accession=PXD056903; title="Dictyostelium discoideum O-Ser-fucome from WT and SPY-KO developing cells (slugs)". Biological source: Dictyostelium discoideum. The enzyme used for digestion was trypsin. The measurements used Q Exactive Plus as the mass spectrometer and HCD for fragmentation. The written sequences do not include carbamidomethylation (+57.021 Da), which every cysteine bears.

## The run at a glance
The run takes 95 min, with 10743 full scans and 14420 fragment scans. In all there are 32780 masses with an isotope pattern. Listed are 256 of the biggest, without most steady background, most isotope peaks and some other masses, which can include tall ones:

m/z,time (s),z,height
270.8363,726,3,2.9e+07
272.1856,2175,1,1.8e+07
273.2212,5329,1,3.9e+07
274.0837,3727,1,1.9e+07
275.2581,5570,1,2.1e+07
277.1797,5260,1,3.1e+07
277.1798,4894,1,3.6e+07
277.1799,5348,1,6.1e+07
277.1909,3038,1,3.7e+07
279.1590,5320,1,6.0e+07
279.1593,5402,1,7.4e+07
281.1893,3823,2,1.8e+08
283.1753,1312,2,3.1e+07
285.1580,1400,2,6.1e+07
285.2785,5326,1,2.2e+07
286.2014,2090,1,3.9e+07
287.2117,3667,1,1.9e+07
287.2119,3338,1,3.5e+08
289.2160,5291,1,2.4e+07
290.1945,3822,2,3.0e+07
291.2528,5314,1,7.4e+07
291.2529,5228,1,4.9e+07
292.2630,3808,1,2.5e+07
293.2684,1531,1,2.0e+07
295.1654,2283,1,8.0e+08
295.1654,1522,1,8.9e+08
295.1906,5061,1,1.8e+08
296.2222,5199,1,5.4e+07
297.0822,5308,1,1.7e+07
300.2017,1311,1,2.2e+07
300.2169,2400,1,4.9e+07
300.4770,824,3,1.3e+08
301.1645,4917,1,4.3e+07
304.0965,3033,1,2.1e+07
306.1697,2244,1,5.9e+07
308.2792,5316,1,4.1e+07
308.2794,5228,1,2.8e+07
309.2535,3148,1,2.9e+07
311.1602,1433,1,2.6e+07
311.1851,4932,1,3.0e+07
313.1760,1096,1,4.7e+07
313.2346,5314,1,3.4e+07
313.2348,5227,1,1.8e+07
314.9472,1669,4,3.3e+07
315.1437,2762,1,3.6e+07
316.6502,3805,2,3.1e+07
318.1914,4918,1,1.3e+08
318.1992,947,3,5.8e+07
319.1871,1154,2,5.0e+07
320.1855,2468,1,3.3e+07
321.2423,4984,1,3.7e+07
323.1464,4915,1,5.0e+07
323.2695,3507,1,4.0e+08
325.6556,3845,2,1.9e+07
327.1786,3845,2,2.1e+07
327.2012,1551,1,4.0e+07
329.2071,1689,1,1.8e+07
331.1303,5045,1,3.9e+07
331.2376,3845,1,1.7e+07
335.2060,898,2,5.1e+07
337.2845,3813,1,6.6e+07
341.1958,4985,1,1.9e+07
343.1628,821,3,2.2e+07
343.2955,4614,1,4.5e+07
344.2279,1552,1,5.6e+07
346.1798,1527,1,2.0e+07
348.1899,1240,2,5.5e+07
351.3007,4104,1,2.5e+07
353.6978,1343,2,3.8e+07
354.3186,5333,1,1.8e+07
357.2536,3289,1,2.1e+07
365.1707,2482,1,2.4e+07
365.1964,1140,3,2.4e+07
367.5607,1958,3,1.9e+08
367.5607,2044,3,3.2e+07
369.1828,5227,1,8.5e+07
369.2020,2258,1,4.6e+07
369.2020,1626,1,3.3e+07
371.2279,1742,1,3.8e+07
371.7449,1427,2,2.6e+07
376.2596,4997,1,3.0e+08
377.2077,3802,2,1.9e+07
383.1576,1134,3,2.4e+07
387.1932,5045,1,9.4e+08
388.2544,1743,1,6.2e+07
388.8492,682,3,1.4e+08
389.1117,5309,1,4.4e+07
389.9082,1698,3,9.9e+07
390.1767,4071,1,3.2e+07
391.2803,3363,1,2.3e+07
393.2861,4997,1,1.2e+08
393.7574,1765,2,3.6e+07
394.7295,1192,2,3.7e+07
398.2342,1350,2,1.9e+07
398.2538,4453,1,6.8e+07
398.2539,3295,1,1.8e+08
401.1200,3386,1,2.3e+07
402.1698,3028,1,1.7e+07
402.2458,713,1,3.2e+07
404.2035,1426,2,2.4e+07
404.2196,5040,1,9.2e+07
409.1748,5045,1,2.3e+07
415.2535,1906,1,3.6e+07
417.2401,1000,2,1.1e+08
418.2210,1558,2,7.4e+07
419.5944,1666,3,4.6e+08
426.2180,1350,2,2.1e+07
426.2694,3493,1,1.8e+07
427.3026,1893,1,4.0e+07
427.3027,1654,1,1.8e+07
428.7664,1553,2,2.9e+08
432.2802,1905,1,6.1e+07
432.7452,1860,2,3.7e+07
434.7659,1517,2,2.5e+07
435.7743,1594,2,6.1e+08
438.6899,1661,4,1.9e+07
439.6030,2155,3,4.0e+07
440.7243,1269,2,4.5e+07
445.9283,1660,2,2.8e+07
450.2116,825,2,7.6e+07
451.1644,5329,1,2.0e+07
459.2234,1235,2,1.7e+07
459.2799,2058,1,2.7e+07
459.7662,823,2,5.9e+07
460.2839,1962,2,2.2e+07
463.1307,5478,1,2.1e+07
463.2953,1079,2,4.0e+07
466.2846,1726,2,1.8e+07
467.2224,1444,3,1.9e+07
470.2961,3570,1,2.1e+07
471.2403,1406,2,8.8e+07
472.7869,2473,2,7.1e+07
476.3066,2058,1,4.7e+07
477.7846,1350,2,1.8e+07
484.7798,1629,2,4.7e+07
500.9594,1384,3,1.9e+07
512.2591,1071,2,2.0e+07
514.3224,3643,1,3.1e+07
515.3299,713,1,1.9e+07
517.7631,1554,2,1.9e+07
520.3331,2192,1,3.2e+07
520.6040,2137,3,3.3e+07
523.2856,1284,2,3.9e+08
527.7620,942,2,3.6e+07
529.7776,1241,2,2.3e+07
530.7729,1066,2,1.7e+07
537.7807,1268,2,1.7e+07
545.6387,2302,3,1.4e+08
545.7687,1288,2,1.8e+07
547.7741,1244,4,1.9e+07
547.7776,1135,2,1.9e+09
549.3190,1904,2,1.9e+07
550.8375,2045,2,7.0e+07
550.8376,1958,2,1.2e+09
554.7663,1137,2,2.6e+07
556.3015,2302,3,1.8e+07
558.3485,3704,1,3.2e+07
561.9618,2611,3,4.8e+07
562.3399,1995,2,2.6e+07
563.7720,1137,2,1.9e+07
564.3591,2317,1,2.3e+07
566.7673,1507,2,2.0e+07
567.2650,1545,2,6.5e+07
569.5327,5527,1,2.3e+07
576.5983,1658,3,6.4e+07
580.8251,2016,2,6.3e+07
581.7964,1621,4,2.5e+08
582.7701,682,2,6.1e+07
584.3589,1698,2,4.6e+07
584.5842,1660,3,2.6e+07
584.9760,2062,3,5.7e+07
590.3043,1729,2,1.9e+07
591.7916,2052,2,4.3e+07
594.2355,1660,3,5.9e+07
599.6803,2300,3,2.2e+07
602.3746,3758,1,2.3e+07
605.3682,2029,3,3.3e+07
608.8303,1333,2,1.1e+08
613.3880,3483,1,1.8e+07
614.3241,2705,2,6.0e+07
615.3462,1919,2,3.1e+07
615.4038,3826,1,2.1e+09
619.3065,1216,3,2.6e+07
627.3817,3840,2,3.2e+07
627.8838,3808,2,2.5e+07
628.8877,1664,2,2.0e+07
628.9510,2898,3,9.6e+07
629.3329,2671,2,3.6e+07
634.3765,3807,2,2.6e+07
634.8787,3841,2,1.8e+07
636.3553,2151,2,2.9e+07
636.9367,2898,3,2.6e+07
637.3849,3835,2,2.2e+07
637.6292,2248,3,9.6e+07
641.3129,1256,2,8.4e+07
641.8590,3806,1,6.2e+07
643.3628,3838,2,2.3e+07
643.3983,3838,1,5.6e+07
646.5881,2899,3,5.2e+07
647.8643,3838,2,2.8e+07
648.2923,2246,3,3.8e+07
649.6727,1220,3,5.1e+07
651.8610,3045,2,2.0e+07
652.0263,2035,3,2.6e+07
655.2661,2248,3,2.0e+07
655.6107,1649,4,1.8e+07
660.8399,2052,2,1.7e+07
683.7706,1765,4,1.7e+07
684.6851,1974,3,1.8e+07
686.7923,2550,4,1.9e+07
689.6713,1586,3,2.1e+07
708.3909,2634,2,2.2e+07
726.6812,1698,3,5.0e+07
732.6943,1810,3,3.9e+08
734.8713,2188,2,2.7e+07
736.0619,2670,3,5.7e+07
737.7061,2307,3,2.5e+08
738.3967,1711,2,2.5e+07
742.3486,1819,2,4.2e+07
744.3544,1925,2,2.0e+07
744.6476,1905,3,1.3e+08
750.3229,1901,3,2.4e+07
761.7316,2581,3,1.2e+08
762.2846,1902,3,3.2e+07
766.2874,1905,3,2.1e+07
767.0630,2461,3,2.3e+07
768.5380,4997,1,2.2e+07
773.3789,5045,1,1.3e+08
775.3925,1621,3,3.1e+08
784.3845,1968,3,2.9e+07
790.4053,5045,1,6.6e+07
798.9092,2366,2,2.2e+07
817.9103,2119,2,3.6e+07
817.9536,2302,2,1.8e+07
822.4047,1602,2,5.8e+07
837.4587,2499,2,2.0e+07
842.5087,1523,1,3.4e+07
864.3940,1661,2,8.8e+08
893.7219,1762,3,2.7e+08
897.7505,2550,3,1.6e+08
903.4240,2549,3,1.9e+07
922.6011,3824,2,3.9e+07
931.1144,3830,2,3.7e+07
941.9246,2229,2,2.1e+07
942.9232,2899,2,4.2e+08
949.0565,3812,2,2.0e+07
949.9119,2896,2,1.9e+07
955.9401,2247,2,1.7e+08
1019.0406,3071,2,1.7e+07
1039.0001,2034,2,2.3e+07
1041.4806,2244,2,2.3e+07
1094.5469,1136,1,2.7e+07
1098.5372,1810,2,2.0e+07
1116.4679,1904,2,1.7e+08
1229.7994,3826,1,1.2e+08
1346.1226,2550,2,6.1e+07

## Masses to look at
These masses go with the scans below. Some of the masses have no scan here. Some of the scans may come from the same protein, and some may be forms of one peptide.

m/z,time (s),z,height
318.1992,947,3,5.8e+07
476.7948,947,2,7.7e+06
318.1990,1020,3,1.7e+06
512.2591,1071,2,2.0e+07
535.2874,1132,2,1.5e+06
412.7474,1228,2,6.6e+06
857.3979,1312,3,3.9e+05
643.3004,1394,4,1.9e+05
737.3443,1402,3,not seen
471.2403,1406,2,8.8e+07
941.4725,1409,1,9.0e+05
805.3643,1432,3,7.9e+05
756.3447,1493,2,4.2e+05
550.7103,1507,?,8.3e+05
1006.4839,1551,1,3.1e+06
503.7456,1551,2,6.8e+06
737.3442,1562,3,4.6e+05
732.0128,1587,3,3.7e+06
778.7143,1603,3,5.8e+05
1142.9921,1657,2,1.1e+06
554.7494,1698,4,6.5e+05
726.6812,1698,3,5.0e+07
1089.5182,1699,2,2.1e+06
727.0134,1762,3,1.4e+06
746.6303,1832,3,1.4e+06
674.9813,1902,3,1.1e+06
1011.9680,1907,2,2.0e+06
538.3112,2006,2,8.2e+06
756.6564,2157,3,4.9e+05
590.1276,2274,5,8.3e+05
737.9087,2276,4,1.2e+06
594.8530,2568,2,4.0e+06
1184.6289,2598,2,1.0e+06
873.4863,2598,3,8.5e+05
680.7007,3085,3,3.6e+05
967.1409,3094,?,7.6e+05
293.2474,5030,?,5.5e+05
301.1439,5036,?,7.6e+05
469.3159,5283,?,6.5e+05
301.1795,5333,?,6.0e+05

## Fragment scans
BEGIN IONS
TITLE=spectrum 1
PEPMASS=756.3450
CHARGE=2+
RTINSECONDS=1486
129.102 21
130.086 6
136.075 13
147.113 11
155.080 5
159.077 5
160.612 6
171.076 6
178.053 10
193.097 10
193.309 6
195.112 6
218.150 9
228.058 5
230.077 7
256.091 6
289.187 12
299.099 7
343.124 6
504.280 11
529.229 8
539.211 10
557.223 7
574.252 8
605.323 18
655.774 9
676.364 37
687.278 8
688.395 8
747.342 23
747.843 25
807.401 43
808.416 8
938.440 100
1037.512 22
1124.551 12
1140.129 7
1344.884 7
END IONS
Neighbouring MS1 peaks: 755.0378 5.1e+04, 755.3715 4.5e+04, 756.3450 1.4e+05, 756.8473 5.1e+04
Peak labels:
147.113  y1
218.150  y2
289.187  y3
504.280  y5
605.323  y6
676.364  y7
807.401  y8
938.440  y9
1037.512  y10
1124.551  y11
159.077  b2
574.252  b6
129.102  y1-H2O
130.086  y1-NH3
256.091  b3-H2O
557.223  b6-NH3
687.278  b7-H2O
747.342  precursor-H2O²⁺
747.843  precursor-NH3²⁺
230.077  int DN
Putative IDs:
- GTDNSVMMATSQAAK, very strong, 99%

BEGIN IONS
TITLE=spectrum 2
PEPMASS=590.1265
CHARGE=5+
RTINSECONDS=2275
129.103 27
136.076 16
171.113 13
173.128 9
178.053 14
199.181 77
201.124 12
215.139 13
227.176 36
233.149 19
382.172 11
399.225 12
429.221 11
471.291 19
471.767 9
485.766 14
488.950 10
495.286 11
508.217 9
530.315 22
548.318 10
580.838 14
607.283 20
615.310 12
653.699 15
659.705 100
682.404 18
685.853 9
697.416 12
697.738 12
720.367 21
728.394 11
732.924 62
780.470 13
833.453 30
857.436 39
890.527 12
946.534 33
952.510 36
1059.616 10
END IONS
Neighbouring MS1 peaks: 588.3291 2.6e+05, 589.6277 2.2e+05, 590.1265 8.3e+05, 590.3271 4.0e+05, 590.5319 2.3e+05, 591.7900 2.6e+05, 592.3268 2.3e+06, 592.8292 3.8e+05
Peak labels:
471.291  y4
682.404  y12²⁺
732.924  y13²⁺
488.950  y13³⁺
659.705  y18³⁺
615.310  b6
728.394  b7
857.436  b8
429.221  b8²⁺
485.766  b9²⁺
129.103  y1-H2O
780.470  y14-H2O²⁺
952.510  b9-H2O
171.113  int LG
173.128  int SI-CO
201.124  int SI
215.139  int IT
399.225  int DLGL
136.076  imm Y
Putative IDs:
- SNKDLGLEIPTNSITSSVSLYKKPLNK, strong, 90%

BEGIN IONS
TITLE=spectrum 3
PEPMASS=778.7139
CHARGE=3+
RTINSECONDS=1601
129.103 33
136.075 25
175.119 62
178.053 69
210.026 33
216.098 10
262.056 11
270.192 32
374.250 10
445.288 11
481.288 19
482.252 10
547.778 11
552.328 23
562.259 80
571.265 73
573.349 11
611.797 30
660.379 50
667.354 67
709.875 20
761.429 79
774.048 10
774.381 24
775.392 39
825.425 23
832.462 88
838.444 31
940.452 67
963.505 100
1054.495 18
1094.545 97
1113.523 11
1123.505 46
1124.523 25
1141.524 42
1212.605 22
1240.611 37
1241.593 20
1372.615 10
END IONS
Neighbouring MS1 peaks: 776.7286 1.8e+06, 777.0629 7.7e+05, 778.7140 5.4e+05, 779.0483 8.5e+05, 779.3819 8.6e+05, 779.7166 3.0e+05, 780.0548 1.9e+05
Peak labels:
175.119  y1
374.250  y3
445.288  y4
573.349  y5
660.379  y6
761.429  y7
832.462  y8
963.505  y9
482.252  y9²⁺
1094.545  y10
547.778  y10²⁺
270.192  b2
481.288  b4
552.328  b5
667.354  b6
825.425  b8
940.452  b9
1054.495  b10
1141.524  b11
571.265  b11²⁺
1240.611  b12
1123.505  b11-H2O
562.259  b11-H2O²⁺
611.797  b12-H2O²⁺
1113.523  a11
1212.605  a12
216.098  int SQ
Putative IDs:
- RLPNADGTDNSVMMATSQAAKR, very strong, 99%

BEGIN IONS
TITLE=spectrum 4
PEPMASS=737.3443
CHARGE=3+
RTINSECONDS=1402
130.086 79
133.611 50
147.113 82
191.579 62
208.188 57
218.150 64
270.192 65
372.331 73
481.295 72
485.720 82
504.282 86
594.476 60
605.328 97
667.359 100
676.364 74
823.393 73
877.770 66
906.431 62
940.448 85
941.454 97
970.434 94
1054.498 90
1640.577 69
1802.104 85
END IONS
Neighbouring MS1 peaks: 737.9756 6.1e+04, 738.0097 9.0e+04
Against scan 3, this peptide measures about 124.11 Da lighter. Recurring here: scan 3's b2, b4, b6, b9 and b10. Shifted by that mass, divided by the ion's charge: scan 3's y10 to 970.434 (y9 here), y10²⁺ to 485.720 (y9²⁺ here).
Peak labels:
147.113  y1
218.150  y2
504.282  y5
605.328  y6
676.364  y7
823.393  y8
970.434  y9
485.720  y9²⁺
270.192  b2
481.295  b4
667.359  b6
940.448  b9
1054.498  b10
130.086  y1-NH3
906.431  y9-CH4SO
941.454  b9 isotope
Putative IDs:
- RLPNADGTDNSVM[+15.9949]M[+15.9949]ATSQAAK, very strong, 99%

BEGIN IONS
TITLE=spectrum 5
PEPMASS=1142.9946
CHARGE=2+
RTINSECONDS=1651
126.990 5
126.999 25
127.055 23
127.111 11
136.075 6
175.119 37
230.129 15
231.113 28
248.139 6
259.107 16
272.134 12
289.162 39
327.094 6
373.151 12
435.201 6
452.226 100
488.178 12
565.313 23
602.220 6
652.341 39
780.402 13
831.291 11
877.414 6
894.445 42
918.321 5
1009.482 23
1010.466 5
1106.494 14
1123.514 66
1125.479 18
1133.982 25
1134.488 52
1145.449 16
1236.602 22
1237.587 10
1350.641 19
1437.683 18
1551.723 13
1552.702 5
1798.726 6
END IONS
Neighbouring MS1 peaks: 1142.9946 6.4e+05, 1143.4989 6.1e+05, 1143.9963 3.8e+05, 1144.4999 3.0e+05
Peak labels:
175.119  y1
289.162  y2
452.226  y3
565.313  y4
652.341  y5
780.402  y6
894.445  y7
1009.482  y8
1123.514  y9
1236.602  y10
1350.641  y11
1437.683  y12
1551.723  y13
272.134  y2-NH3
435.201  y3-NH3
877.414  y7-NH3
1106.494  y9-NH3
259.107  b2-NH3
373.151  b3-H2O
488.178  b4-H2O
602.220  b5-H2O
831.291  b7-NH3
918.321  b8-NH3
1145.449  b10-NH3
248.139  a2
1133.982  precursor-H2O²⁺
1134.488  precursor-NH3²⁺
136.075  imm Y
Putative IDs:
- QFDDNNNSNINDNQSIYNR, very strong, 99%

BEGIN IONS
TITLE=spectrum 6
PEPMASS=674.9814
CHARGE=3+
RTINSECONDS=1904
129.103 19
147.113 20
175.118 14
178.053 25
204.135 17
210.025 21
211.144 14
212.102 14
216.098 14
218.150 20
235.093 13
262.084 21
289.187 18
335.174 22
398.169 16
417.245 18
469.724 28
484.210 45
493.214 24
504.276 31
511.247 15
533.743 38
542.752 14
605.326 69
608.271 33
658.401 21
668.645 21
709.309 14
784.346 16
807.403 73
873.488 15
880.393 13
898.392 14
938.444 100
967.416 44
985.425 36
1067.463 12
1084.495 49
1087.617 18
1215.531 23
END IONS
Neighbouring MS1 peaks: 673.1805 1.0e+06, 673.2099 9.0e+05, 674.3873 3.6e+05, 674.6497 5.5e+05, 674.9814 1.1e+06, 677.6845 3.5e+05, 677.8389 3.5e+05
Peak labels:
147.113  y1
218.150  y2
289.187  y3
417.245  y4
504.276  y5
605.326  y6
807.403  y8
938.444  y9
469.724  y9²⁺
211.144  b2
511.247  b5
784.346  b8
898.392  b9
985.425  b10
1084.495  b11
1215.531  b12
129.103  y1-H2O
967.416  b10-H2O
1067.463  b11-NH3
668.645  precursor-H2O³⁺
212.102  int PN
216.098  int SQ
398.169  int PNAD
Putative IDs:
- LPNADGTDNSVMMATSQAAK via the M+1 peak, moderate, 75%
- PLNADGTDNSVMMATSQAAK via the M+1 peak, very weak, 20%
The order of two neighbouring residues is in doubt.

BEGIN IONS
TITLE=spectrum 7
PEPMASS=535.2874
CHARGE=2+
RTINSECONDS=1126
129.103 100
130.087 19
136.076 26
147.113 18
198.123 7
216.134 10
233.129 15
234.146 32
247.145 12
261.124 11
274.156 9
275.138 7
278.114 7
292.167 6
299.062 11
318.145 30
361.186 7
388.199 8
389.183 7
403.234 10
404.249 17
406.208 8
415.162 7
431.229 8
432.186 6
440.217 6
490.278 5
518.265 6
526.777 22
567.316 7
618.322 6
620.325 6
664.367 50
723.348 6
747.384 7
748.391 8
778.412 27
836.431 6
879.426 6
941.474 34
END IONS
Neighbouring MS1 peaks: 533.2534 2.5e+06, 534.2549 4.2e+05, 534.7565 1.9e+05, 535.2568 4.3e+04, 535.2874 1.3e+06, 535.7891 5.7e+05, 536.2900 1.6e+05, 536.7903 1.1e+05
Peak labels:
147.113  y1
234.146  y2
404.249  y4
567.316  y5
664.367  y6
778.412  y7
941.474  y8
292.167  b2
406.208  b3
723.348  b6
836.431  b7
129.103  y1-H2O
130.087  y1-NH3
216.134  y2-H2O
274.156  b2-H2O
275.138  b2-NH3
388.199  b3-H2O
389.183  b3-NH3
526.777  precursor-NH3²⁺
233.129  int PY-CO
261.124  int PY
278.114  int YN
318.145  int PYG
431.229  int PYGL
432.186  int NPYG
518.265  int PYGLS
136.076  imm Y
Putative IDs:
- KYNPYGLSK, very strong, 99%

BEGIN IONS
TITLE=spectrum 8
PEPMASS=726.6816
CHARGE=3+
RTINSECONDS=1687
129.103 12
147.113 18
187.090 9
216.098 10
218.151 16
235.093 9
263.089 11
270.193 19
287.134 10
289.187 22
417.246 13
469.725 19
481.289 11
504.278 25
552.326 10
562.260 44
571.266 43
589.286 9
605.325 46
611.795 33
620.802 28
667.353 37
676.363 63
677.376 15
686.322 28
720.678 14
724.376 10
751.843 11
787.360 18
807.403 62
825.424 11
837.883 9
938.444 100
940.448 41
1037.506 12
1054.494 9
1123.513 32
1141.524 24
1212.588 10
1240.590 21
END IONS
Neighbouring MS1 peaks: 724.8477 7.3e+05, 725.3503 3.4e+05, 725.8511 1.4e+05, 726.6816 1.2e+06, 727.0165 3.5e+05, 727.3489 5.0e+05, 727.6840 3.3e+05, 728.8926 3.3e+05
Relative to scan 4, this peptide measures about 31.99 Da lighter. The peaks in common include scan 4's b6, b9, b10, y1, y2, y5, y6 and y7. Moved by the same mass, divided by the ion's charge: that scan's y9 to 938.444, y9²⁺ to 469.725.
Peak labels:
147.113  y1
218.151  y2
289.187  y3
417.246  y4
504.278  y5
605.325  y6
676.363  y7
807.403  y8
938.444  y9
469.725  y9²⁺
1037.506  y10
270.193  b2
481.289  b4
552.326  b5
667.353  b6
724.376  b7
825.424  b8
940.448  b9
1054.494  b10
1141.524  b11
571.266  b11²⁺
1240.590  b12
620.802  b12²⁺
686.322  b13²⁺
751.843  b14²⁺
787.360  b15²⁺
837.883  b16²⁺
129.103  y1-H2O
1123.513  b11-H2O
562.260  b11-H2O²⁺
611.795  b12-H2O²⁺
720.678  precursor-H2O³⁺
216.098  int SQ
235.093  int MM-CO
263.089  int MM
287.134  int SQA
Putative IDs:
- RLPNADGTDNSVMMATSQAAK, very strong, 99%

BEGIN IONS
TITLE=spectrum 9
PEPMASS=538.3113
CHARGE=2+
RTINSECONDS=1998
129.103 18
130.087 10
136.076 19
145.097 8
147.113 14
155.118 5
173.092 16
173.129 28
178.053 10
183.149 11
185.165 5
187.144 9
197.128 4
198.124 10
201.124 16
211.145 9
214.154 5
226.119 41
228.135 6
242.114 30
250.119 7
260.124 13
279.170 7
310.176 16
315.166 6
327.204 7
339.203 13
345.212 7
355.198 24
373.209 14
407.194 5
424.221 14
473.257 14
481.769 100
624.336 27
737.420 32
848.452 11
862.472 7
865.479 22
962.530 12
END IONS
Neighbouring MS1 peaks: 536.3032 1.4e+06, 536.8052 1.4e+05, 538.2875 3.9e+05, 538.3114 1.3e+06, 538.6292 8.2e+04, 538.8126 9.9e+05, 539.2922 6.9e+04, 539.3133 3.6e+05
Peak labels:
147.113  y1
310.176  y2
424.221  y3
624.336  y5
737.420  y6
865.479  y7
962.530  y8
481.769  y8²⁺
211.145  b2
339.203  b3
129.103  y1-H2O
130.087  y1-NH3
407.194  y3-NH3
848.452  y7-NH3
473.257  y8-NH3²⁺
183.149  a2
173.129  int IS-CO
198.124  int PQ-CO
201.124  int IS
226.119  int PQ
228.135  int IN
315.166  int SIN
136.076  imm Y
Putative IDs:
- IPQISINYK, very strong, 99%

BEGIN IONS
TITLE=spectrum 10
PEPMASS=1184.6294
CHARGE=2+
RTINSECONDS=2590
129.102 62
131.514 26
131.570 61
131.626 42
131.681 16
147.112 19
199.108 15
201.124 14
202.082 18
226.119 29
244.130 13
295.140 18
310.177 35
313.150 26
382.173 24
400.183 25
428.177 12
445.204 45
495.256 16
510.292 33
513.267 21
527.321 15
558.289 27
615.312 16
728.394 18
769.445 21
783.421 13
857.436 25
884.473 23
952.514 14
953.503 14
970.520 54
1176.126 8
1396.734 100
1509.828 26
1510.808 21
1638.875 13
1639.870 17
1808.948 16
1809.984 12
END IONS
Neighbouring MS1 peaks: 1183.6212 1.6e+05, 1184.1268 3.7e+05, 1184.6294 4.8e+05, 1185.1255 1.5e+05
Peak labels:
147.112  y1
310.177  y2
510.292  y4
783.421  y7
884.473  y8
1396.734  y13
1509.828  y14
1638.875  y15
1808.948  y17
202.082  b2
445.204  b4
558.289  b5
615.312  b6
728.394  b7
857.436  b8
970.520  b9
129.102  y1-H2O
313.150  b3-NH3
428.177  b4-NH3
952.514  b9-H2O
953.503  b9-NH3
199.108  int PT
201.124  int SI
244.130  int KD
400.183  int PTNS
513.267  int PTNSI
1639.870  y15 isotope
Putative IDs:
- SNKDLGLEIPTNSITSSVSLYK via the M+2 peak, very strong, 99%

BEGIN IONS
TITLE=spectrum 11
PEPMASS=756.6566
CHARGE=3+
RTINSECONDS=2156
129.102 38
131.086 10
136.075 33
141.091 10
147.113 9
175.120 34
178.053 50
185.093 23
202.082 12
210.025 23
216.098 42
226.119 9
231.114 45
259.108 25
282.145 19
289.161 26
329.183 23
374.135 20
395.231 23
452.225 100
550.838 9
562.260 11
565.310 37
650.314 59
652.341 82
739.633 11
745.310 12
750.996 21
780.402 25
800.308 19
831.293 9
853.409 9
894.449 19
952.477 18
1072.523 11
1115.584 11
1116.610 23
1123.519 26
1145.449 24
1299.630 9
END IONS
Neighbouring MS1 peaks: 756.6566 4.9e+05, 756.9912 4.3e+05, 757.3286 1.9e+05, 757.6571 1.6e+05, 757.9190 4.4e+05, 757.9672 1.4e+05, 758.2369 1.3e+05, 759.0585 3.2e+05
Compared with scan 5, the neutral mass is about 17.03 Da lighter. Recurring here: scan 5's y1, y2, y3, y4, y5, y6, y7 and y9.
Peak labels:
175.120  y1
289.161  y2
452.225  y3
565.310  y4
652.341  y5
780.402  y6
894.449  y7
1123.519  y9
562.260  y9²⁺
259.108  b2
374.135  b3
831.293  b7
1145.449  b10
231.114  a2
202.082  int NS
216.098  int QS
329.183  int QSI
136.075  imm Y
Putative IDs:
- [-17.0265]-QFDDNNNSNINDNQSIYNR, very strong, 99%

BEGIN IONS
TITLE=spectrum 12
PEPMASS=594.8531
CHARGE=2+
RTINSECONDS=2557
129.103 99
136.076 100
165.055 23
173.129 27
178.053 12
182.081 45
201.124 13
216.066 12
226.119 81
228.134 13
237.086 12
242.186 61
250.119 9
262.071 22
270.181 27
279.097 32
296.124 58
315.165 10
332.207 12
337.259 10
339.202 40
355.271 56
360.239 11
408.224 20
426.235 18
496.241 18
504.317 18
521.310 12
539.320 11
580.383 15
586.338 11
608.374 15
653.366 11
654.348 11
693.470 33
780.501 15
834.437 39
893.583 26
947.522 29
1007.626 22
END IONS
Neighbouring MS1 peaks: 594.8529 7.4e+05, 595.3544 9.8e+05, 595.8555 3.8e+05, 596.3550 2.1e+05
Peak labels:
182.081  y1
296.124  y2
496.241  y4
834.437  y7
947.522  y8
242.186  b2
355.271  b3
580.383  b5
693.470  b6
780.501  b7
893.583  b8
1007.626  b9
504.317  b9²⁺
279.097  y2-NH3
337.259  b3-H2O
586.338  precursor-NH3²⁺
173.129  int IS-CO
201.124  int IS
226.119  int PQ
228.134  int IN
315.165  int SIN
339.202  int IPQ
426.235  int PQIS
539.320  int PQISI
653.366  int PQISIN
136.076  imm Y
Putative IDs:
- IKIPQISINY, very strong, 99%

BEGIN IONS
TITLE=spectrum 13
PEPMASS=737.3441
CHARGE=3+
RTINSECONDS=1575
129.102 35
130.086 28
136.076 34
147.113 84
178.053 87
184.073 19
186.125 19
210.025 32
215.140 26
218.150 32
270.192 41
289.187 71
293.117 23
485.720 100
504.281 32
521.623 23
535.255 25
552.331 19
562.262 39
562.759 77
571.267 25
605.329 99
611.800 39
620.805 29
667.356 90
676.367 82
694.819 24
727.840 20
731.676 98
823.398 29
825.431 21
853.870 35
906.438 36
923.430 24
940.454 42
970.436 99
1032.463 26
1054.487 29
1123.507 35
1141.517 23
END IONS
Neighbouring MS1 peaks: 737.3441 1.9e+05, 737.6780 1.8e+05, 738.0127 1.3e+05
The same precursor as scan 4, but 3 min later. The peaks in common include that scan's y1, y2, y5, y6, y7, y8, y9 and y9²⁺.
Peak labels:
147.113  y1
218.150  y2
289.187  y3
504.281  y5
605.329  y6
676.367  y7
823.398  y8
970.436  y9
485.720  y9²⁺
535.255  y10²⁺
270.192  b2
552.331  b5
667.356  b6
825.431  b8
940.454  b9
1054.487  b10
1141.517  b11
571.267  b11²⁺
620.805  b12²⁺
853.870  b16²⁺
1032.463  b20²⁺
129.102  y1-H2O
130.086  y1-NH3
906.438  y9-CH4SO
923.430  b9-NH3
1123.507  b11-H2O
562.262  b11-H2O²⁺
562.759  b11-NH3²⁺
611.800  b12-H2O²⁺
731.676  precursor-NH3³⁺
Putative IDs:
- RLPNADGTDNSVM[+15.9949]M[+15.9949]ATSQAAK, very strong, 99%

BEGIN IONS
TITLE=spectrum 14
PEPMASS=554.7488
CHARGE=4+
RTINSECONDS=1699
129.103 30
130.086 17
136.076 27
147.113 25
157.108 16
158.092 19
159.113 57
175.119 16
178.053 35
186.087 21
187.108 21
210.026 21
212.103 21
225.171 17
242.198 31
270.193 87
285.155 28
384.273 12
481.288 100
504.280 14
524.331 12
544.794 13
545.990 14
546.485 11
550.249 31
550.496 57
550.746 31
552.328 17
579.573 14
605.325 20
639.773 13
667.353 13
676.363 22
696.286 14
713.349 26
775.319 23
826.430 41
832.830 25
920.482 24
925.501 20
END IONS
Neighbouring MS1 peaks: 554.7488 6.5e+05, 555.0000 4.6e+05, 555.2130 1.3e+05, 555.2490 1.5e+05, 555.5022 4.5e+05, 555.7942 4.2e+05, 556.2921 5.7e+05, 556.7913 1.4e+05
Compared with scan 8, this peptide measures about 37.94 Da heavier. The peaks in common include that scan's b2, b4, b5, b6, y1, y5, y6 and y7. Shifted by that mass, divided by the ion's charge: that scan's b12²⁺ to 639.773.
Peak labels:
147.113  y1
504.280  y5
605.325  y6
676.363  y7
696.286  y13²⁺
775.319  y15²⁺
832.830  y16²⁺
270.193  b2
481.288  b4
552.328  b5
667.353  b6
639.773  b12²⁺
129.103  y1-H2O
130.086  y1-NH3
175.119  b3-H2O²⁺
242.198  a2
524.331  a5
550.249  precursor-H2O⁴⁺
550.496  precursor-NH3⁴⁺
158.092  int NA-CO
159.113  int SV-CO
186.087  int NA
187.108  int SV
212.103  int PN
550.746  precursor-NH3⁴⁺ isotope
Putative IDs:
- RLPNADGTDNSVMMATSQAAK with a calcium ion in place of two protons (+37.947 Da) (unlocalised), strong, 90%

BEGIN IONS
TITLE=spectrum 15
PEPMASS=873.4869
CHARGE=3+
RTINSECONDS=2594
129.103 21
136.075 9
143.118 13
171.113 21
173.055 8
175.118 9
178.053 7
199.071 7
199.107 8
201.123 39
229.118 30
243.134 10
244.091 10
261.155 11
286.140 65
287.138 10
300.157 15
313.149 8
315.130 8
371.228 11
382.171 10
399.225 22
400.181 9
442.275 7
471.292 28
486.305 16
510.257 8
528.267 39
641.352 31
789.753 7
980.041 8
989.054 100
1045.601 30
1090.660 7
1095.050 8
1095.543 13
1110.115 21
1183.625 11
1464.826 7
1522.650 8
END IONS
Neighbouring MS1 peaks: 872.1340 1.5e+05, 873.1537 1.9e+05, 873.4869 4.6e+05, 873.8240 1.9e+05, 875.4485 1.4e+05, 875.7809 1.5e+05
Peak labels:
261.155  y2
471.292  y4
1090.660  y9
1464.826  y13
989.054  y18²⁺
1045.601  y19²⁺
1110.115  y20²⁺
229.118  b2
286.140  b3
399.225  b4
528.267  b5
641.352  b6
129.103  y1-H2O
980.041  y18-H2O²⁺
510.257  b5-H2O
201.123  a2
371.228  a4
143.118  int LG-CO
171.113  int LG
199.107  int PT
243.134  int LE
300.157  int GLE
313.149  int PTN
400.181  int PTNS
136.075  imm Y
Putative IDs:
- DLGLEIPTNSITSSVSLYKKPLNK via the M+1 peak, strong, 90%

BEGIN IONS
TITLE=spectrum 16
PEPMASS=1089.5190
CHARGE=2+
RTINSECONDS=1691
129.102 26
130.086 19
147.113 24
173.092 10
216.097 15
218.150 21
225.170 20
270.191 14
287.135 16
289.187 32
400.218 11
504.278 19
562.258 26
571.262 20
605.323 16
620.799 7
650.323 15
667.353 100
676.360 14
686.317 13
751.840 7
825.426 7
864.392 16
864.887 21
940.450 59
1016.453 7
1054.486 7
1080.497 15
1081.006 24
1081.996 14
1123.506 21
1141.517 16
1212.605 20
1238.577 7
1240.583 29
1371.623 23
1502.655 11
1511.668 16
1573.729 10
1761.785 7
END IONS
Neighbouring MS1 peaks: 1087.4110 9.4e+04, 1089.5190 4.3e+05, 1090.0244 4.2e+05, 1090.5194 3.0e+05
The same neutral mass as scan 8, at another charge and at about the same time. Shared peaks include scan 8's b13²⁺, b14²⁺, y1, y2, y3, y5, y6 and y7.
Peak labels:
147.113  y1
218.150  y2
289.187  y3
504.278  y5
605.323  y6
676.360  y7
1238.577  y12
1511.668  y15
270.191  b2
667.353  b6
825.426  b8
940.450  b9
1054.486  b10
1141.517  b11
571.262  b11²⁺
1240.583  b12
620.799  b12²⁺
1371.623  b13
686.317  b13²⁺
1502.655  b14
751.840  b14²⁺
1573.729  b15
1761.785  b17
1016.453  b20²⁺
129.102  y1-H2O
130.086  y1-NH3
400.218  y4-NH3
650.323  b6-NH3
1123.506  b11-H2O
562.258  b11-H2O²⁺
1080.497  precursor-H2O²⁺
1081.006  precursor-NH3²⁺
173.092  int AT
216.097  int SQ
287.135  int SQA
Putative IDs:
- RLPNADGTDNSVMMATSQAAK, very strong, 99%

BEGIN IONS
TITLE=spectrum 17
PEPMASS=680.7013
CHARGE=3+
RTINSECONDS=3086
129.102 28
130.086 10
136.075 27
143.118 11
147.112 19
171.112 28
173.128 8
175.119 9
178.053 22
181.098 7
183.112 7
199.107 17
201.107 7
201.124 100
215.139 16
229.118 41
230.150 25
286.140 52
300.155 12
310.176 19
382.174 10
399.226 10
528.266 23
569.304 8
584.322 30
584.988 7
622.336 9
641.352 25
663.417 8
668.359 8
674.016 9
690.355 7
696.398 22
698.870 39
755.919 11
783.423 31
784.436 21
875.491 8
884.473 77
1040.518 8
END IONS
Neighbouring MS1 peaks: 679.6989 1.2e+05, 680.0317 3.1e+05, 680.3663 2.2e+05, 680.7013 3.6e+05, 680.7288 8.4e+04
Peak labels:
147.112  y1
310.176  y2
696.398  y6
783.423  y7
884.473  y8
698.870  y13²⁺
229.118  b2
286.140  b3
399.226  b4
528.266  b5
641.352  b6
1040.518  b10
129.102  y1-H2O
130.086  y1-NH3
690.355  y13-NH3²⁺
201.124  a2
674.016  precursor-NH3³⁺
143.118  int LG-CO
171.112  int LG
181.098  int PT-H2O
199.107  int PT
215.139  int IT
300.155  int GLE
136.075  imm Y
Putative IDs:
- DLGLEIPTNSITSSVSLYK via the M+3 peak, very strong, 99%

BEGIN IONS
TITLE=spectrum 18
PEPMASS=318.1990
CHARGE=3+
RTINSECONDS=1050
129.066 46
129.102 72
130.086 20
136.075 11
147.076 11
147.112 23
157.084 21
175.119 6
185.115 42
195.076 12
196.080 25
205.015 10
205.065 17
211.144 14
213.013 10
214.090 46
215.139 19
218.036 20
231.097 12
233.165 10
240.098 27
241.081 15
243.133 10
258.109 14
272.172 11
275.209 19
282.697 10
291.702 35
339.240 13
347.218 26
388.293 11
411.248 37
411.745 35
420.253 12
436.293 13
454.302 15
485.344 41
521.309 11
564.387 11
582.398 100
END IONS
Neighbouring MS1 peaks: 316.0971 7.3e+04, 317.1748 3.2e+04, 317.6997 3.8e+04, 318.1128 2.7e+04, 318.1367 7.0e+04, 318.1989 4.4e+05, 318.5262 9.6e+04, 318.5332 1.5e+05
Peak labels:
147.112  y1
275.209  y2
388.293  y3
485.344  y4
582.398  y5
291.702  y5²⁺
420.253  y7²⁺
243.133  b2
129.102  y1-H2O
130.086  y1-NH3
347.218  y6-NH3²⁺
411.248  y7-H2O²⁺
411.745  y7-NH3²⁺
215.139  a2
211.144  int PL
240.098  int EQ-H2O
258.109  int EQ
339.240  int PLK
436.293  int PPLK
Putative IDs:
- IEQPPLKK, very strong, 99%

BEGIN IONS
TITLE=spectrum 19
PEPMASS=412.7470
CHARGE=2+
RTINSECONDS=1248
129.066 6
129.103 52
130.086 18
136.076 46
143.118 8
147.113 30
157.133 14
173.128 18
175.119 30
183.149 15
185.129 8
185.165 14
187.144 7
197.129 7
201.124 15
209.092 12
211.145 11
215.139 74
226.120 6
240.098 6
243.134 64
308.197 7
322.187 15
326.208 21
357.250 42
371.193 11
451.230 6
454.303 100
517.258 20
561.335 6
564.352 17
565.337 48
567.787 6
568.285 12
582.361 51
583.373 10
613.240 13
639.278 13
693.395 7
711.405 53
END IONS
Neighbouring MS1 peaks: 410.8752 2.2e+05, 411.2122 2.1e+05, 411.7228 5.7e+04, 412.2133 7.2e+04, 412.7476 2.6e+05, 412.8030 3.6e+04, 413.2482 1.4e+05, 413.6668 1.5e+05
Compared with scan 18, this peptide measures about 128.10 Da lighter. Recurring here: scan 18's b2 and y1. Shifted by that mass: scan 18's y4 to 357.250 (y3 here), y5 to 454.303 (y4 here).
Peak labels:
147.113  y1
357.250  y3
454.303  y4
582.361  y5
711.405  y6
243.134  b2
371.193  b3
129.103  y1-H2O
130.086  y1-NH3
565.337  y5-NH3
693.395  y6-H2O
215.139  a2
183.149  int PL-CO
211.145  int PL
226.120  int QP
308.197  int PPL
Putative IDs:
- IEQPPLK, very strong, 99%

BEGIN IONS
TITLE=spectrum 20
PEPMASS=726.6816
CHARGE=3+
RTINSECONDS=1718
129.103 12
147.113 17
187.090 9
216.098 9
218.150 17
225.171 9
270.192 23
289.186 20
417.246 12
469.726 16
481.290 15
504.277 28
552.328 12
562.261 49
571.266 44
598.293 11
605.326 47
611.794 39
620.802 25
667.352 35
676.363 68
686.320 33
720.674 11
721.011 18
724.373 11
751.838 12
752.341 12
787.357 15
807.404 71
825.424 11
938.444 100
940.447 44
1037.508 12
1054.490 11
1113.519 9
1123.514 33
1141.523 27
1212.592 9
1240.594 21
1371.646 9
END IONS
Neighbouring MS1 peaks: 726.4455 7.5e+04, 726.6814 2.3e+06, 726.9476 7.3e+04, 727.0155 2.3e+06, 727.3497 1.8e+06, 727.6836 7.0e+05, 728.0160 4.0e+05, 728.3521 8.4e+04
The same precursor as scan 8. Shared peaks include that scan's y4, y5, y6, y7, y8, y9, y9²⁺ and y10.
Peak labels:
147.113  y1
218.150  y2
289.186  y3
417.246  y4
504.277  y5
605.326  y6
676.363  y7
807.404  y8
938.444  y9
469.726  y9²⁺
1037.508  y10
270.192  b2
481.290  b4
552.328  b5
667.352  b6
724.373  b7
825.424  b8
940.447  b9
1054.490  b10
1141.523  b11
571.266  b11²⁺
1240.594  b12
620.802  b12²⁺
686.320  b13²⁺
751.838  b14²⁺
787.357  b15²⁺
129.103  y1-H2O
1123.514  b11-H2O
562.261  b11-H2O²⁺
611.794  b12-H2O²⁺
1212.592  a12
720.674  precursor-H2O³⁺
721.011  precursor-NH3³⁺
216.098  int SQ
752.341  b14²⁺ isotope
Putative IDs:
- RLPNADGTDNSVMMATSQAAK, very strong, 99%

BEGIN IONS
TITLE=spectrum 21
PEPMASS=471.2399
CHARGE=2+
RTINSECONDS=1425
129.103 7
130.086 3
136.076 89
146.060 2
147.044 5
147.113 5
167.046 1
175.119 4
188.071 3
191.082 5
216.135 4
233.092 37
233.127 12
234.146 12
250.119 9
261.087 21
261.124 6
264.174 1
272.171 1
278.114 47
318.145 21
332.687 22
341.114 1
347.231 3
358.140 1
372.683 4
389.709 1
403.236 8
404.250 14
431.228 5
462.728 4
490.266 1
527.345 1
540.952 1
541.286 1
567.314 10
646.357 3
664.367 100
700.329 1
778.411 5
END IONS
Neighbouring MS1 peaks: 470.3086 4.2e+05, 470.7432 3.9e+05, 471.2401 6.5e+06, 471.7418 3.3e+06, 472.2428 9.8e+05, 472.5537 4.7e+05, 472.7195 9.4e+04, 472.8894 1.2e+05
Against scan 7, the neutral mass is about 128.10 Da lighter. Shared peaks include scan 7's y1, y2, y4, y5, y6 and y7. Moved by the same mass: scan 7's b3 to 278.114 (b2 here).
Peak labels:
147.113  y1
234.146  y2
347.231  y3
404.250  y4
567.314  y5
664.367  y6
332.687  y6²⁺
778.411  y7
389.709  y7²⁺
278.114  b2
129.103  y1-H2O
130.086  y1-NH3
216.135  y2-H2O
646.357  y6-H2O
261.087  b2-NH3
358.140  b3-NH3
250.119  a2
462.728  precursor-NH3²⁺
233.127  int PY-CO
261.124  int PY
318.145  int PYG
431.228  int PYGL
136.076  imm Y
Putative IDs:
- YNPYGLSK, very strong, 99%

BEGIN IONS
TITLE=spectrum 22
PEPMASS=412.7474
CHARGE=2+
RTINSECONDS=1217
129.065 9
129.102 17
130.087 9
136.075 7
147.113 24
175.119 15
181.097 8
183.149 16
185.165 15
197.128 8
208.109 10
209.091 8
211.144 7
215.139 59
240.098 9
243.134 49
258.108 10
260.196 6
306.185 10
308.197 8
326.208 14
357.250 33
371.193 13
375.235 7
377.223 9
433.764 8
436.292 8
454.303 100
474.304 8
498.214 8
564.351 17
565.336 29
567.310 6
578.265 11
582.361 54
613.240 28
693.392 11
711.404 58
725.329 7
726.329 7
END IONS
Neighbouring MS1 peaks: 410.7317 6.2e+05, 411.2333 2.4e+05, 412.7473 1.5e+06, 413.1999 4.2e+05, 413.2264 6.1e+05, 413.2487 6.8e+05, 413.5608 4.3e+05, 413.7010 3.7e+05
The same precursor as scan 19. Shared peaks include that scan's b2, b3, y1, y3, y4, y5 and y6.
Peak labels:
147.113  y1
260.196  y2
357.250  y3
454.303  y4
582.361  y5
711.404  y6
243.134  b2
371.193  b3
129.102  y1-H2O
130.087  y1-NH3
436.292  y4-H2O
565.336  y5-NH3
693.392  y6-H2O
215.139  a2
183.149  int PL-CO
211.144  int PL
240.098  int EQ-H2O
258.108  int EQ
308.197  int PPL
Putative IDs:
- IEQPPLK, very strong, 99%

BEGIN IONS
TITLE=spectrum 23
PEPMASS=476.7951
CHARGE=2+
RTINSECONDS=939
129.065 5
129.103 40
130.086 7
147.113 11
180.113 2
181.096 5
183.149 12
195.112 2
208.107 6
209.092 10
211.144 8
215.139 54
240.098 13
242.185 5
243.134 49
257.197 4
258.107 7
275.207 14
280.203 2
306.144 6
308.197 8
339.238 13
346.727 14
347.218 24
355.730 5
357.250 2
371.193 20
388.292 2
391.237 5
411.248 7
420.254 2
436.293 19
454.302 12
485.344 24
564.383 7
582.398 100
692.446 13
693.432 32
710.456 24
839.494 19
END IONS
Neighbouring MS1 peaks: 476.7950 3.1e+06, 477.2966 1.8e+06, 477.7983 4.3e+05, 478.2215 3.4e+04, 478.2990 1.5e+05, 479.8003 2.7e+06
The same neutral mass as scan 18, at another charge, but 2 min earlier. Recurring here: that scan's b2, y1, y2, y3, y4, y5 and y7²⁺.
Peak labels:
147.113  y1
275.207  y2
388.292  y3
485.344  y4
582.398  y5
710.456  y6
355.730  y6²⁺
839.494  y7
420.254  y7²⁺
243.134  b2
371.193  b3
129.103  y1-H2O
130.086  y1-NH3
257.197  y2-H2O
693.432  y6-NH3
347.218  y6-NH3²⁺
411.248  y7-H2O²⁺
215.139  a2
183.149  int PL-CO
195.112  int PP
211.144  int PL
240.098  int EQ-H2O
242.185  int LK
258.107  int EQ
308.197  int PPL
339.238  int PLK
436.293  int PPLK
Putative IDs:
- IEQPPLKK, very strong, 99%

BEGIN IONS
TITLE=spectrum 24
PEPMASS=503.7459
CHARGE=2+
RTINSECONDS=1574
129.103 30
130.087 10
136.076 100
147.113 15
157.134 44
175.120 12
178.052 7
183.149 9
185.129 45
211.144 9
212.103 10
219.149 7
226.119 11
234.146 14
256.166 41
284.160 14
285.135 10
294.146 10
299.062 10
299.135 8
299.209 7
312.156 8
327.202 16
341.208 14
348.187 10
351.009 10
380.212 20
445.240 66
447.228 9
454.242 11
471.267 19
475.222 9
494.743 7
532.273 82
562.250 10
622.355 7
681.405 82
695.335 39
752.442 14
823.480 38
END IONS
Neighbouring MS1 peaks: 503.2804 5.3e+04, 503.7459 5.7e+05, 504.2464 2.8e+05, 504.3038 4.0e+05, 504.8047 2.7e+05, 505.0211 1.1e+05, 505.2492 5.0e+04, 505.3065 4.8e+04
Peak labels:
147.113  y1
234.146  y2
348.187  y3
445.240  y4
532.273  y5
695.335  y6
312.156  b3
475.222  b4
562.250  b5
129.103  y1-H2O
130.087  y1-NH3
294.146  b3-H2O
284.160  a3
494.743  precursor-H2O²⁺
212.103  int PN
299.135  int SPN
136.076  imm Y
Putative IDs:
- [-17.0265]-QSIYSPNSK, very strong, 99%
Probably mixed in: AIAAPLPQAR, charge 2, m/z 504.30; its peaks: y1 175.120, b2 185.129, b3 256.166, b4 327.202, y4 471.267, y6 681.405, y7 752.442, y8 823.480

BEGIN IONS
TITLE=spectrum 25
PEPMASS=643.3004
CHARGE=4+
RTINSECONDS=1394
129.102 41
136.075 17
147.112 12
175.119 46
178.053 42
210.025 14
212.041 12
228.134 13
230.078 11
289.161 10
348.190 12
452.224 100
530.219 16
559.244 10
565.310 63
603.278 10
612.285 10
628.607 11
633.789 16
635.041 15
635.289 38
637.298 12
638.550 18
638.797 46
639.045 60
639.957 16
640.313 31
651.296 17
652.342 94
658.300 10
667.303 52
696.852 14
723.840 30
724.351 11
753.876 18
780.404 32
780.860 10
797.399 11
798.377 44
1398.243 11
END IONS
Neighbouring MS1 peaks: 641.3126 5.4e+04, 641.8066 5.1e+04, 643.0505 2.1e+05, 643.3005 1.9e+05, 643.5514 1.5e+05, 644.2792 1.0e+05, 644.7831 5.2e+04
Peak labels:
175.119  y1
289.161  y2
452.224  y3
565.310  y4
652.342  y5
780.404  y6
667.303  b11²⁺
723.840  b12²⁺
780.860  b13²⁺
559.244  b14³⁺
639.957  b16³⁺
658.300  b11-H2O²⁺
638.550  precursor-H2O⁴⁺
638.797  precursor-NH3⁴⁺
228.134  int NI
230.078  int DN
136.075  imm Y
639.045  precursor-NH3⁴⁺ isotope
Putative IDs:
- RKQFDDNNNSNINDNQSIYNR via the M+1 peak, very strong, 98%

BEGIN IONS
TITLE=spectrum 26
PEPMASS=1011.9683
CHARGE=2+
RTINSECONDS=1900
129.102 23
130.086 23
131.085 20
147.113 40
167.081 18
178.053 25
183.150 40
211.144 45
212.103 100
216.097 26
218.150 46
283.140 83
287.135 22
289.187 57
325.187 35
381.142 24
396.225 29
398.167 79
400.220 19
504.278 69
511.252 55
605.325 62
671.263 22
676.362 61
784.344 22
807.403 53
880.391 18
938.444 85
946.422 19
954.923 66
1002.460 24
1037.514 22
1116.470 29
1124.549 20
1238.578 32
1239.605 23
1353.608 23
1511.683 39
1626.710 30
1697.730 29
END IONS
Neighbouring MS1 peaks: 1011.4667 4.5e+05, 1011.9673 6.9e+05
Peak labels:
147.113  y1
218.150  y2
289.187  y3
504.278  y5
605.325  y6
676.362  y7
807.403  y8
938.444  y9
1037.514  y10
1124.549  y11
1238.578  y12
1353.608  y13
1511.683  y15
1626.710  y16
954.923  y19²⁺
211.144  b2
325.187  b3
396.225  b4
511.252  b5
784.344  b8
129.102  y1-H2O
130.086  y1-NH3
400.220  y4-NH3
183.150  a2
1002.460  precursor-H2O²⁺
212.103  int PN
216.097  int SQ
283.140  int PNA
287.135  int SQA
398.167  int PNAD
Putative IDs:
- LPNADGTDNSVMMATSQAAK via the M+1 peak, very strong, 99%

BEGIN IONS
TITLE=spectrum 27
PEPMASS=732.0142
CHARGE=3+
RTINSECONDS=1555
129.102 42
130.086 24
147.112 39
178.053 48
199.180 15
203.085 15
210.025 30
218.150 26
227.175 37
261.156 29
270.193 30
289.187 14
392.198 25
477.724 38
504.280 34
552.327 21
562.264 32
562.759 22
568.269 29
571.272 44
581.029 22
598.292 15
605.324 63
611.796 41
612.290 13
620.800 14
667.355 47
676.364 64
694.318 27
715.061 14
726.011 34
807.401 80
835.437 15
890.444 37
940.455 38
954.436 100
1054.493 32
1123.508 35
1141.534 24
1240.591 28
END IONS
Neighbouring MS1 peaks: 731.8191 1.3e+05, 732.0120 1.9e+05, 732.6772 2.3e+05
Relative to scan 13, this peptide measures about 15.99 Da lighter. Recurring here: scan 13's b11²⁺, b12²⁺, y1, y2, y3, y5, y6 and y7. Moved by the same mass, divided by the ion's charge: scan 13's y8 to 807.401, y9 to 954.436, y9²⁺ to 477.724.
Peak labels:
147.112  y1
218.150  y2
289.187  y3
504.280  y5
605.324  y6
676.364  y7
807.401  y8
954.436  y9
477.724  y9²⁺
270.193  b2
552.327  b5
667.355  b6
940.455  b9
1054.493  b10
1141.534  b11
571.272  b11²⁺
1240.591  b12
620.800  b12²⁺
694.318  b13²⁺
129.102  y1-H2O
130.086  y1-NH3
890.444  y9-CH4SO
1123.508  b11-H2O
562.264  b11-H2O²⁺
562.759  b11-NH3²⁺
611.796  b12-H2O²⁺
612.290  b12-NH3²⁺
726.011  precursor-H2O³⁺
203.085  int MA
Putative IDs:
- RLPNADGTDNSVM[+15.9949]MATSQAAK, very strong, 98%

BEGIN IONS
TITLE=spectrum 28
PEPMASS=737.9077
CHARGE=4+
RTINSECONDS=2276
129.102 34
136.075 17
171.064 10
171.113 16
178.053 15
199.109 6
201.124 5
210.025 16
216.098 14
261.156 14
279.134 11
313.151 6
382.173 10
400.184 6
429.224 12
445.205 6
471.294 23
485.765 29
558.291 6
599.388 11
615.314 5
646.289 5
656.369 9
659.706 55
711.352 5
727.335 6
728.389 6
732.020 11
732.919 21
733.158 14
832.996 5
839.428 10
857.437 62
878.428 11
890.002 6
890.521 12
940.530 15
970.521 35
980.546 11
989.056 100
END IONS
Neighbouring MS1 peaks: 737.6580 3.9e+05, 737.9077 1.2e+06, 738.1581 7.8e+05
Peak labels:
261.156  y2
471.294  y4
599.388  y5
732.919  y13²⁺
890.002  y16²⁺
940.530  y17²⁺
989.056  y18²⁺
659.706  y18³⁺
445.205  b4
558.291  b5
615.314  b6
728.389  b7
857.437  b8
429.224  b8²⁺
970.521  b9
485.765  b9²⁺
129.102  y1-H2O
980.546  y18-NH3²⁺
313.151  b3-NH3
839.428  b8-H2O
733.158  precursor-NH3⁴⁺
171.113  int LG
199.109  int PT
201.124  int SI
216.098  int TN
400.184  int PTNS
136.075  imm Y
Putative IDs:
- SNKDLGLEIPTNSITSSVSLYKKPLNK via the M+2 peak, very strong, 99%

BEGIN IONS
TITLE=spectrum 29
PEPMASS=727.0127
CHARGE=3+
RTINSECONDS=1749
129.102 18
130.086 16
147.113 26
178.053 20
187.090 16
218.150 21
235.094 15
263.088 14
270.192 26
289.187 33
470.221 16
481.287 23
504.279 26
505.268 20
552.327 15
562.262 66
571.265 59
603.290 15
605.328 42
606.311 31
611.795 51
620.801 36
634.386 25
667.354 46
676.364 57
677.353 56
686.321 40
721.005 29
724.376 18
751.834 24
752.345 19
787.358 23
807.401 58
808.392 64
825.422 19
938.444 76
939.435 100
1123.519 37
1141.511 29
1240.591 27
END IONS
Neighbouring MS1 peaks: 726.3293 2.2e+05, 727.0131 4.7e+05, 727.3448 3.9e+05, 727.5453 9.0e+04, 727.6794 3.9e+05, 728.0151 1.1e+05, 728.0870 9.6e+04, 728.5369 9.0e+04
Peak labels:
147.113  y1
218.150  y2
289.187  y3
504.279  y5
605.328  y6
676.364  y7
807.401  y8
938.444  y9
270.192  b2
481.287  b4
552.327  b5
667.354  b6
724.376  b7
825.422  b8
571.265  b11²⁺
1240.591  b12
620.801  b12²⁺
686.321  b13²⁺
751.834  b14²⁺
787.358  b15²⁺
129.102  y1-H2O
130.086  y1-NH3
808.392  b8-NH3
1123.519  b11-H2O
562.262  b11-H2O²⁺
611.795  b12-H2O²⁺
721.005  precursor-NH3³⁺
235.094  int MM-CO
263.088  int MM
Putative IDs:
- RLPNADGTDNSVMMATSQAAK via the M+1 peak, strong, 90%

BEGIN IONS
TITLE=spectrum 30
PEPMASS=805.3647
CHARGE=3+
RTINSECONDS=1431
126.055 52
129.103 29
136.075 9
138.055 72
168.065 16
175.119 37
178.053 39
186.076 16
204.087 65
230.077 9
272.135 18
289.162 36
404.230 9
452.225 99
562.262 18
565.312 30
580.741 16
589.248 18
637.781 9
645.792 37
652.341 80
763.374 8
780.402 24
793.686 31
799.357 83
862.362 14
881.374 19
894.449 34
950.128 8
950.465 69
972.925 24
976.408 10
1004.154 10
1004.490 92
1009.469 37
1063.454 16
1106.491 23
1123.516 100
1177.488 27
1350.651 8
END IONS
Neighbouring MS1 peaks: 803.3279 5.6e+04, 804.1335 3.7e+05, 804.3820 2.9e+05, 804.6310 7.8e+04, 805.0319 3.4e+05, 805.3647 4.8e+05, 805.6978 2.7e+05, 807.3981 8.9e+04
Peak labels:
175.119  y1
289.162  y2
452.225  y3
565.312  y4
652.341  y5
780.402  y6
894.449  y7
1009.469  y8
1123.516  y9
562.262  y9²⁺
1350.651  y11
404.230  b3
862.362  b7
976.408  b8
1063.454  b9
1177.488  b10
589.248  b10²⁺
645.792  b11²⁺
881.374  b15²⁺
272.135  y2-NH3
763.374  y6-NH3
1106.491  y9-NH3
580.741  b10-NH3²⁺
972.925  b17-NH3²⁺
799.357  precursor-NH3³⁺
230.077  int DN
136.075  imm Y
Putative IDs:
- KQFDDNNNSNINDNQSIYNR via the M+1 peak, very strong, 99%

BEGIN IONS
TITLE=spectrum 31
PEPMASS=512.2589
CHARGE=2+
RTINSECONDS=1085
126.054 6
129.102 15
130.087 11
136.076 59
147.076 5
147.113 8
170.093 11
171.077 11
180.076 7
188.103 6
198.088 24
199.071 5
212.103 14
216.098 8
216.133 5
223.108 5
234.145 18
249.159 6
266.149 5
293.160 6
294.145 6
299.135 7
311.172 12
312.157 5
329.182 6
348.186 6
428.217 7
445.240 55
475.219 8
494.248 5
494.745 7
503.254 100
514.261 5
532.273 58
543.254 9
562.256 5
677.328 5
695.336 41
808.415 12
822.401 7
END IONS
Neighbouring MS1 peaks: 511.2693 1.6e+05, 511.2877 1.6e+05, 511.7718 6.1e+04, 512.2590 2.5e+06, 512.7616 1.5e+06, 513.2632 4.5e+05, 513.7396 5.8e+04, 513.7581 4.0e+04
Against scan 24, the neutral mass is about 17.03 Da heavier. Shared peaks include that scan's y1, y2, y3, y4, y5 and y6. Moved by the same mass: scan 24's b3 to 329.182.
Peak labels:
147.113  y1
234.145  y2
348.186  y3
445.240  y4
532.273  y5
695.336  y6
808.415  y7
216.098  b2
329.182  b3
129.102  y1-H2O
130.087  y1-NH3
216.133  y2-H2O
428.217  y4-NH3
514.261  y5-H2O
677.328  y6-H2O
198.088  b2-H2O
199.071  b2-NH3
311.172  b3-H2O
312.157  b3-NH3
475.219  b4-NH3
562.256  b5-NH3
188.103  a2
503.254  precursor-H2O²⁺
212.103  int PN
299.135  int SPN
136.076  imm Y
Putative IDs:
- QSIYSPNSK, very strong, 99%

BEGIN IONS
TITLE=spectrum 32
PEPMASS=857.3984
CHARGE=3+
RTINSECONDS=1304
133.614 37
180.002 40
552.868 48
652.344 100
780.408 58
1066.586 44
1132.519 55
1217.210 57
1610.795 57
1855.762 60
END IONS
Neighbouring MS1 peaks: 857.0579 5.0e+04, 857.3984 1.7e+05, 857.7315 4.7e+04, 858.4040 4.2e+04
Peak labels:
652.344  y5
780.408  y6
1132.519  b9
Putative IDs:
- RKQFDDNNNSNINDNQSIYNR via the M+1 peak, weak, 55%

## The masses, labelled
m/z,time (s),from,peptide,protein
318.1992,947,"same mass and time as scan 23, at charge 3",IEQPPLKK,DDB_G0274915
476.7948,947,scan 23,IEQPPLKK,DDB_G0274915
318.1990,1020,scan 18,IEQPPLKK,DDB_G0274915
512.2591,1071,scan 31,QSIYSPNSK,DDB_G0274915
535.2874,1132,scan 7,KYNPYGLSK,DDB_G0274915
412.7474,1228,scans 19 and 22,IEQPPLK,DDB_G0274915
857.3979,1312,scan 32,RKQFDDNNNSNINDNQSIYNR via the M+1 peak (uncertain),"DDB_G0274915, if the peptide is right"
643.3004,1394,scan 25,RKQFDDNNNSNINDNQSIYNR via the M+1 peak,DDB_G0274915
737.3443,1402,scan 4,RLPNADGTDNSVM[+15.9949]M[+15.9949]ATSQAAK,DDB_G0274915
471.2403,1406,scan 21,YNPYGLSK,DDB_G0274915
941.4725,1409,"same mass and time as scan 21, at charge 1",YNPYGLSK,DDB_G0274915
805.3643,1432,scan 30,KQFDDNNNSNINDNQSIYNR via the M+1 peak,DDB_G0274915
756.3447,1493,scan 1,GTDNSVMMATSQAAK,DDB_G0274915
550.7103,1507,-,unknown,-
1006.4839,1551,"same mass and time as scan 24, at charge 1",[-17.0265]-QSIYSPNSK,DDB_G0274915
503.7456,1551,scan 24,[-17.0265]-QSIYSPNSK,DDB_G0274915
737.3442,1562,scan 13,RLPNADGTDNSVM[+15.9949]M[+15.9949]ATSQAAK,DDB_G0274915
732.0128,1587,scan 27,RLPNADGTDNSVM[+15.9949]MATSQAAK,DDB_G0274915
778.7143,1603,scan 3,RLPNADGTDNSVMMATSQAAKR,DDB_G0274915
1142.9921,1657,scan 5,QFDDNNNSNINDNQSIYNR,DDB_G0274915
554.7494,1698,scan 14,"RLPNADGTDNSVMMATSQAAK plus a calcium ion in place of two protons (+37.947 Da), site not determined",DDB_G0274915
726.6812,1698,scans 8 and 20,RLPNADGTDNSVMMATSQAAK,DDB_G0274915
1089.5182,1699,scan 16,RLPNADGTDNSVMMATSQAAK,DDB_G0274915
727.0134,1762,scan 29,RLPNADGTDNSVMMATSQAAK via the M+1 peak,DDB_G0274915
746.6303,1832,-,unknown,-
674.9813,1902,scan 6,LPNADGTDNSVMMATSQAAK via the M+1 peak (uncertain),"DDB_G0274915, if the peptide is right"
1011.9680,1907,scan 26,LPNADGTDNSVMMATSQAAK via the M+1 peak,DDB_G0274915
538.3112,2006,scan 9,IPQISINYK,DDB_G0274915
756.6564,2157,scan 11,[-17.0265]-QFDDNNNSNINDNQSIYNR,DDB_G0274915
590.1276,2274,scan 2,SNKDLGLEIPTNSITSSVSLYKKPLNK,DDB_G0274915
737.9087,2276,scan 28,SNKDLGLEIPTNSITSSVSLYKKPLNK via the M+2 peak,DDB_G0274915
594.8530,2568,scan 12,IKIPQISINY,DDB_G0274915
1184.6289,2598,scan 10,SNKDLGLEIPTNSITSSVSLYK via the M+2 peak,DDB_G0274915
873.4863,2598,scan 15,DLGLEIPTNSITSSVSLYKKPLNK via the M+1 peak,DDB_G0274915
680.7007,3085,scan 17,DLGLEIPTNSITSSVSLYK via the M+3 peak,DDB_G0274915
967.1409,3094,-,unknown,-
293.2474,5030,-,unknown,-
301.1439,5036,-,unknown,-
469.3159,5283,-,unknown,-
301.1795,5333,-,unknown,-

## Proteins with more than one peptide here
- Scans 1, 2, 3, 4, 5, 7, 8, 9, 10, 11, 12, 13, 14, 15, 16, 17, 18, 19, 20, 21, 22, 23, 24, 25, 26, 27, 28, 29, 30 and 31: 18 peptides of Nuclear pore complex protein DDB_G0274915 (DDB_G0274915, Q555D2). These scans cover residues 324-383, 431-449 and 457-483 of its 1839 residues. Scans 6 and 32 may belong here too.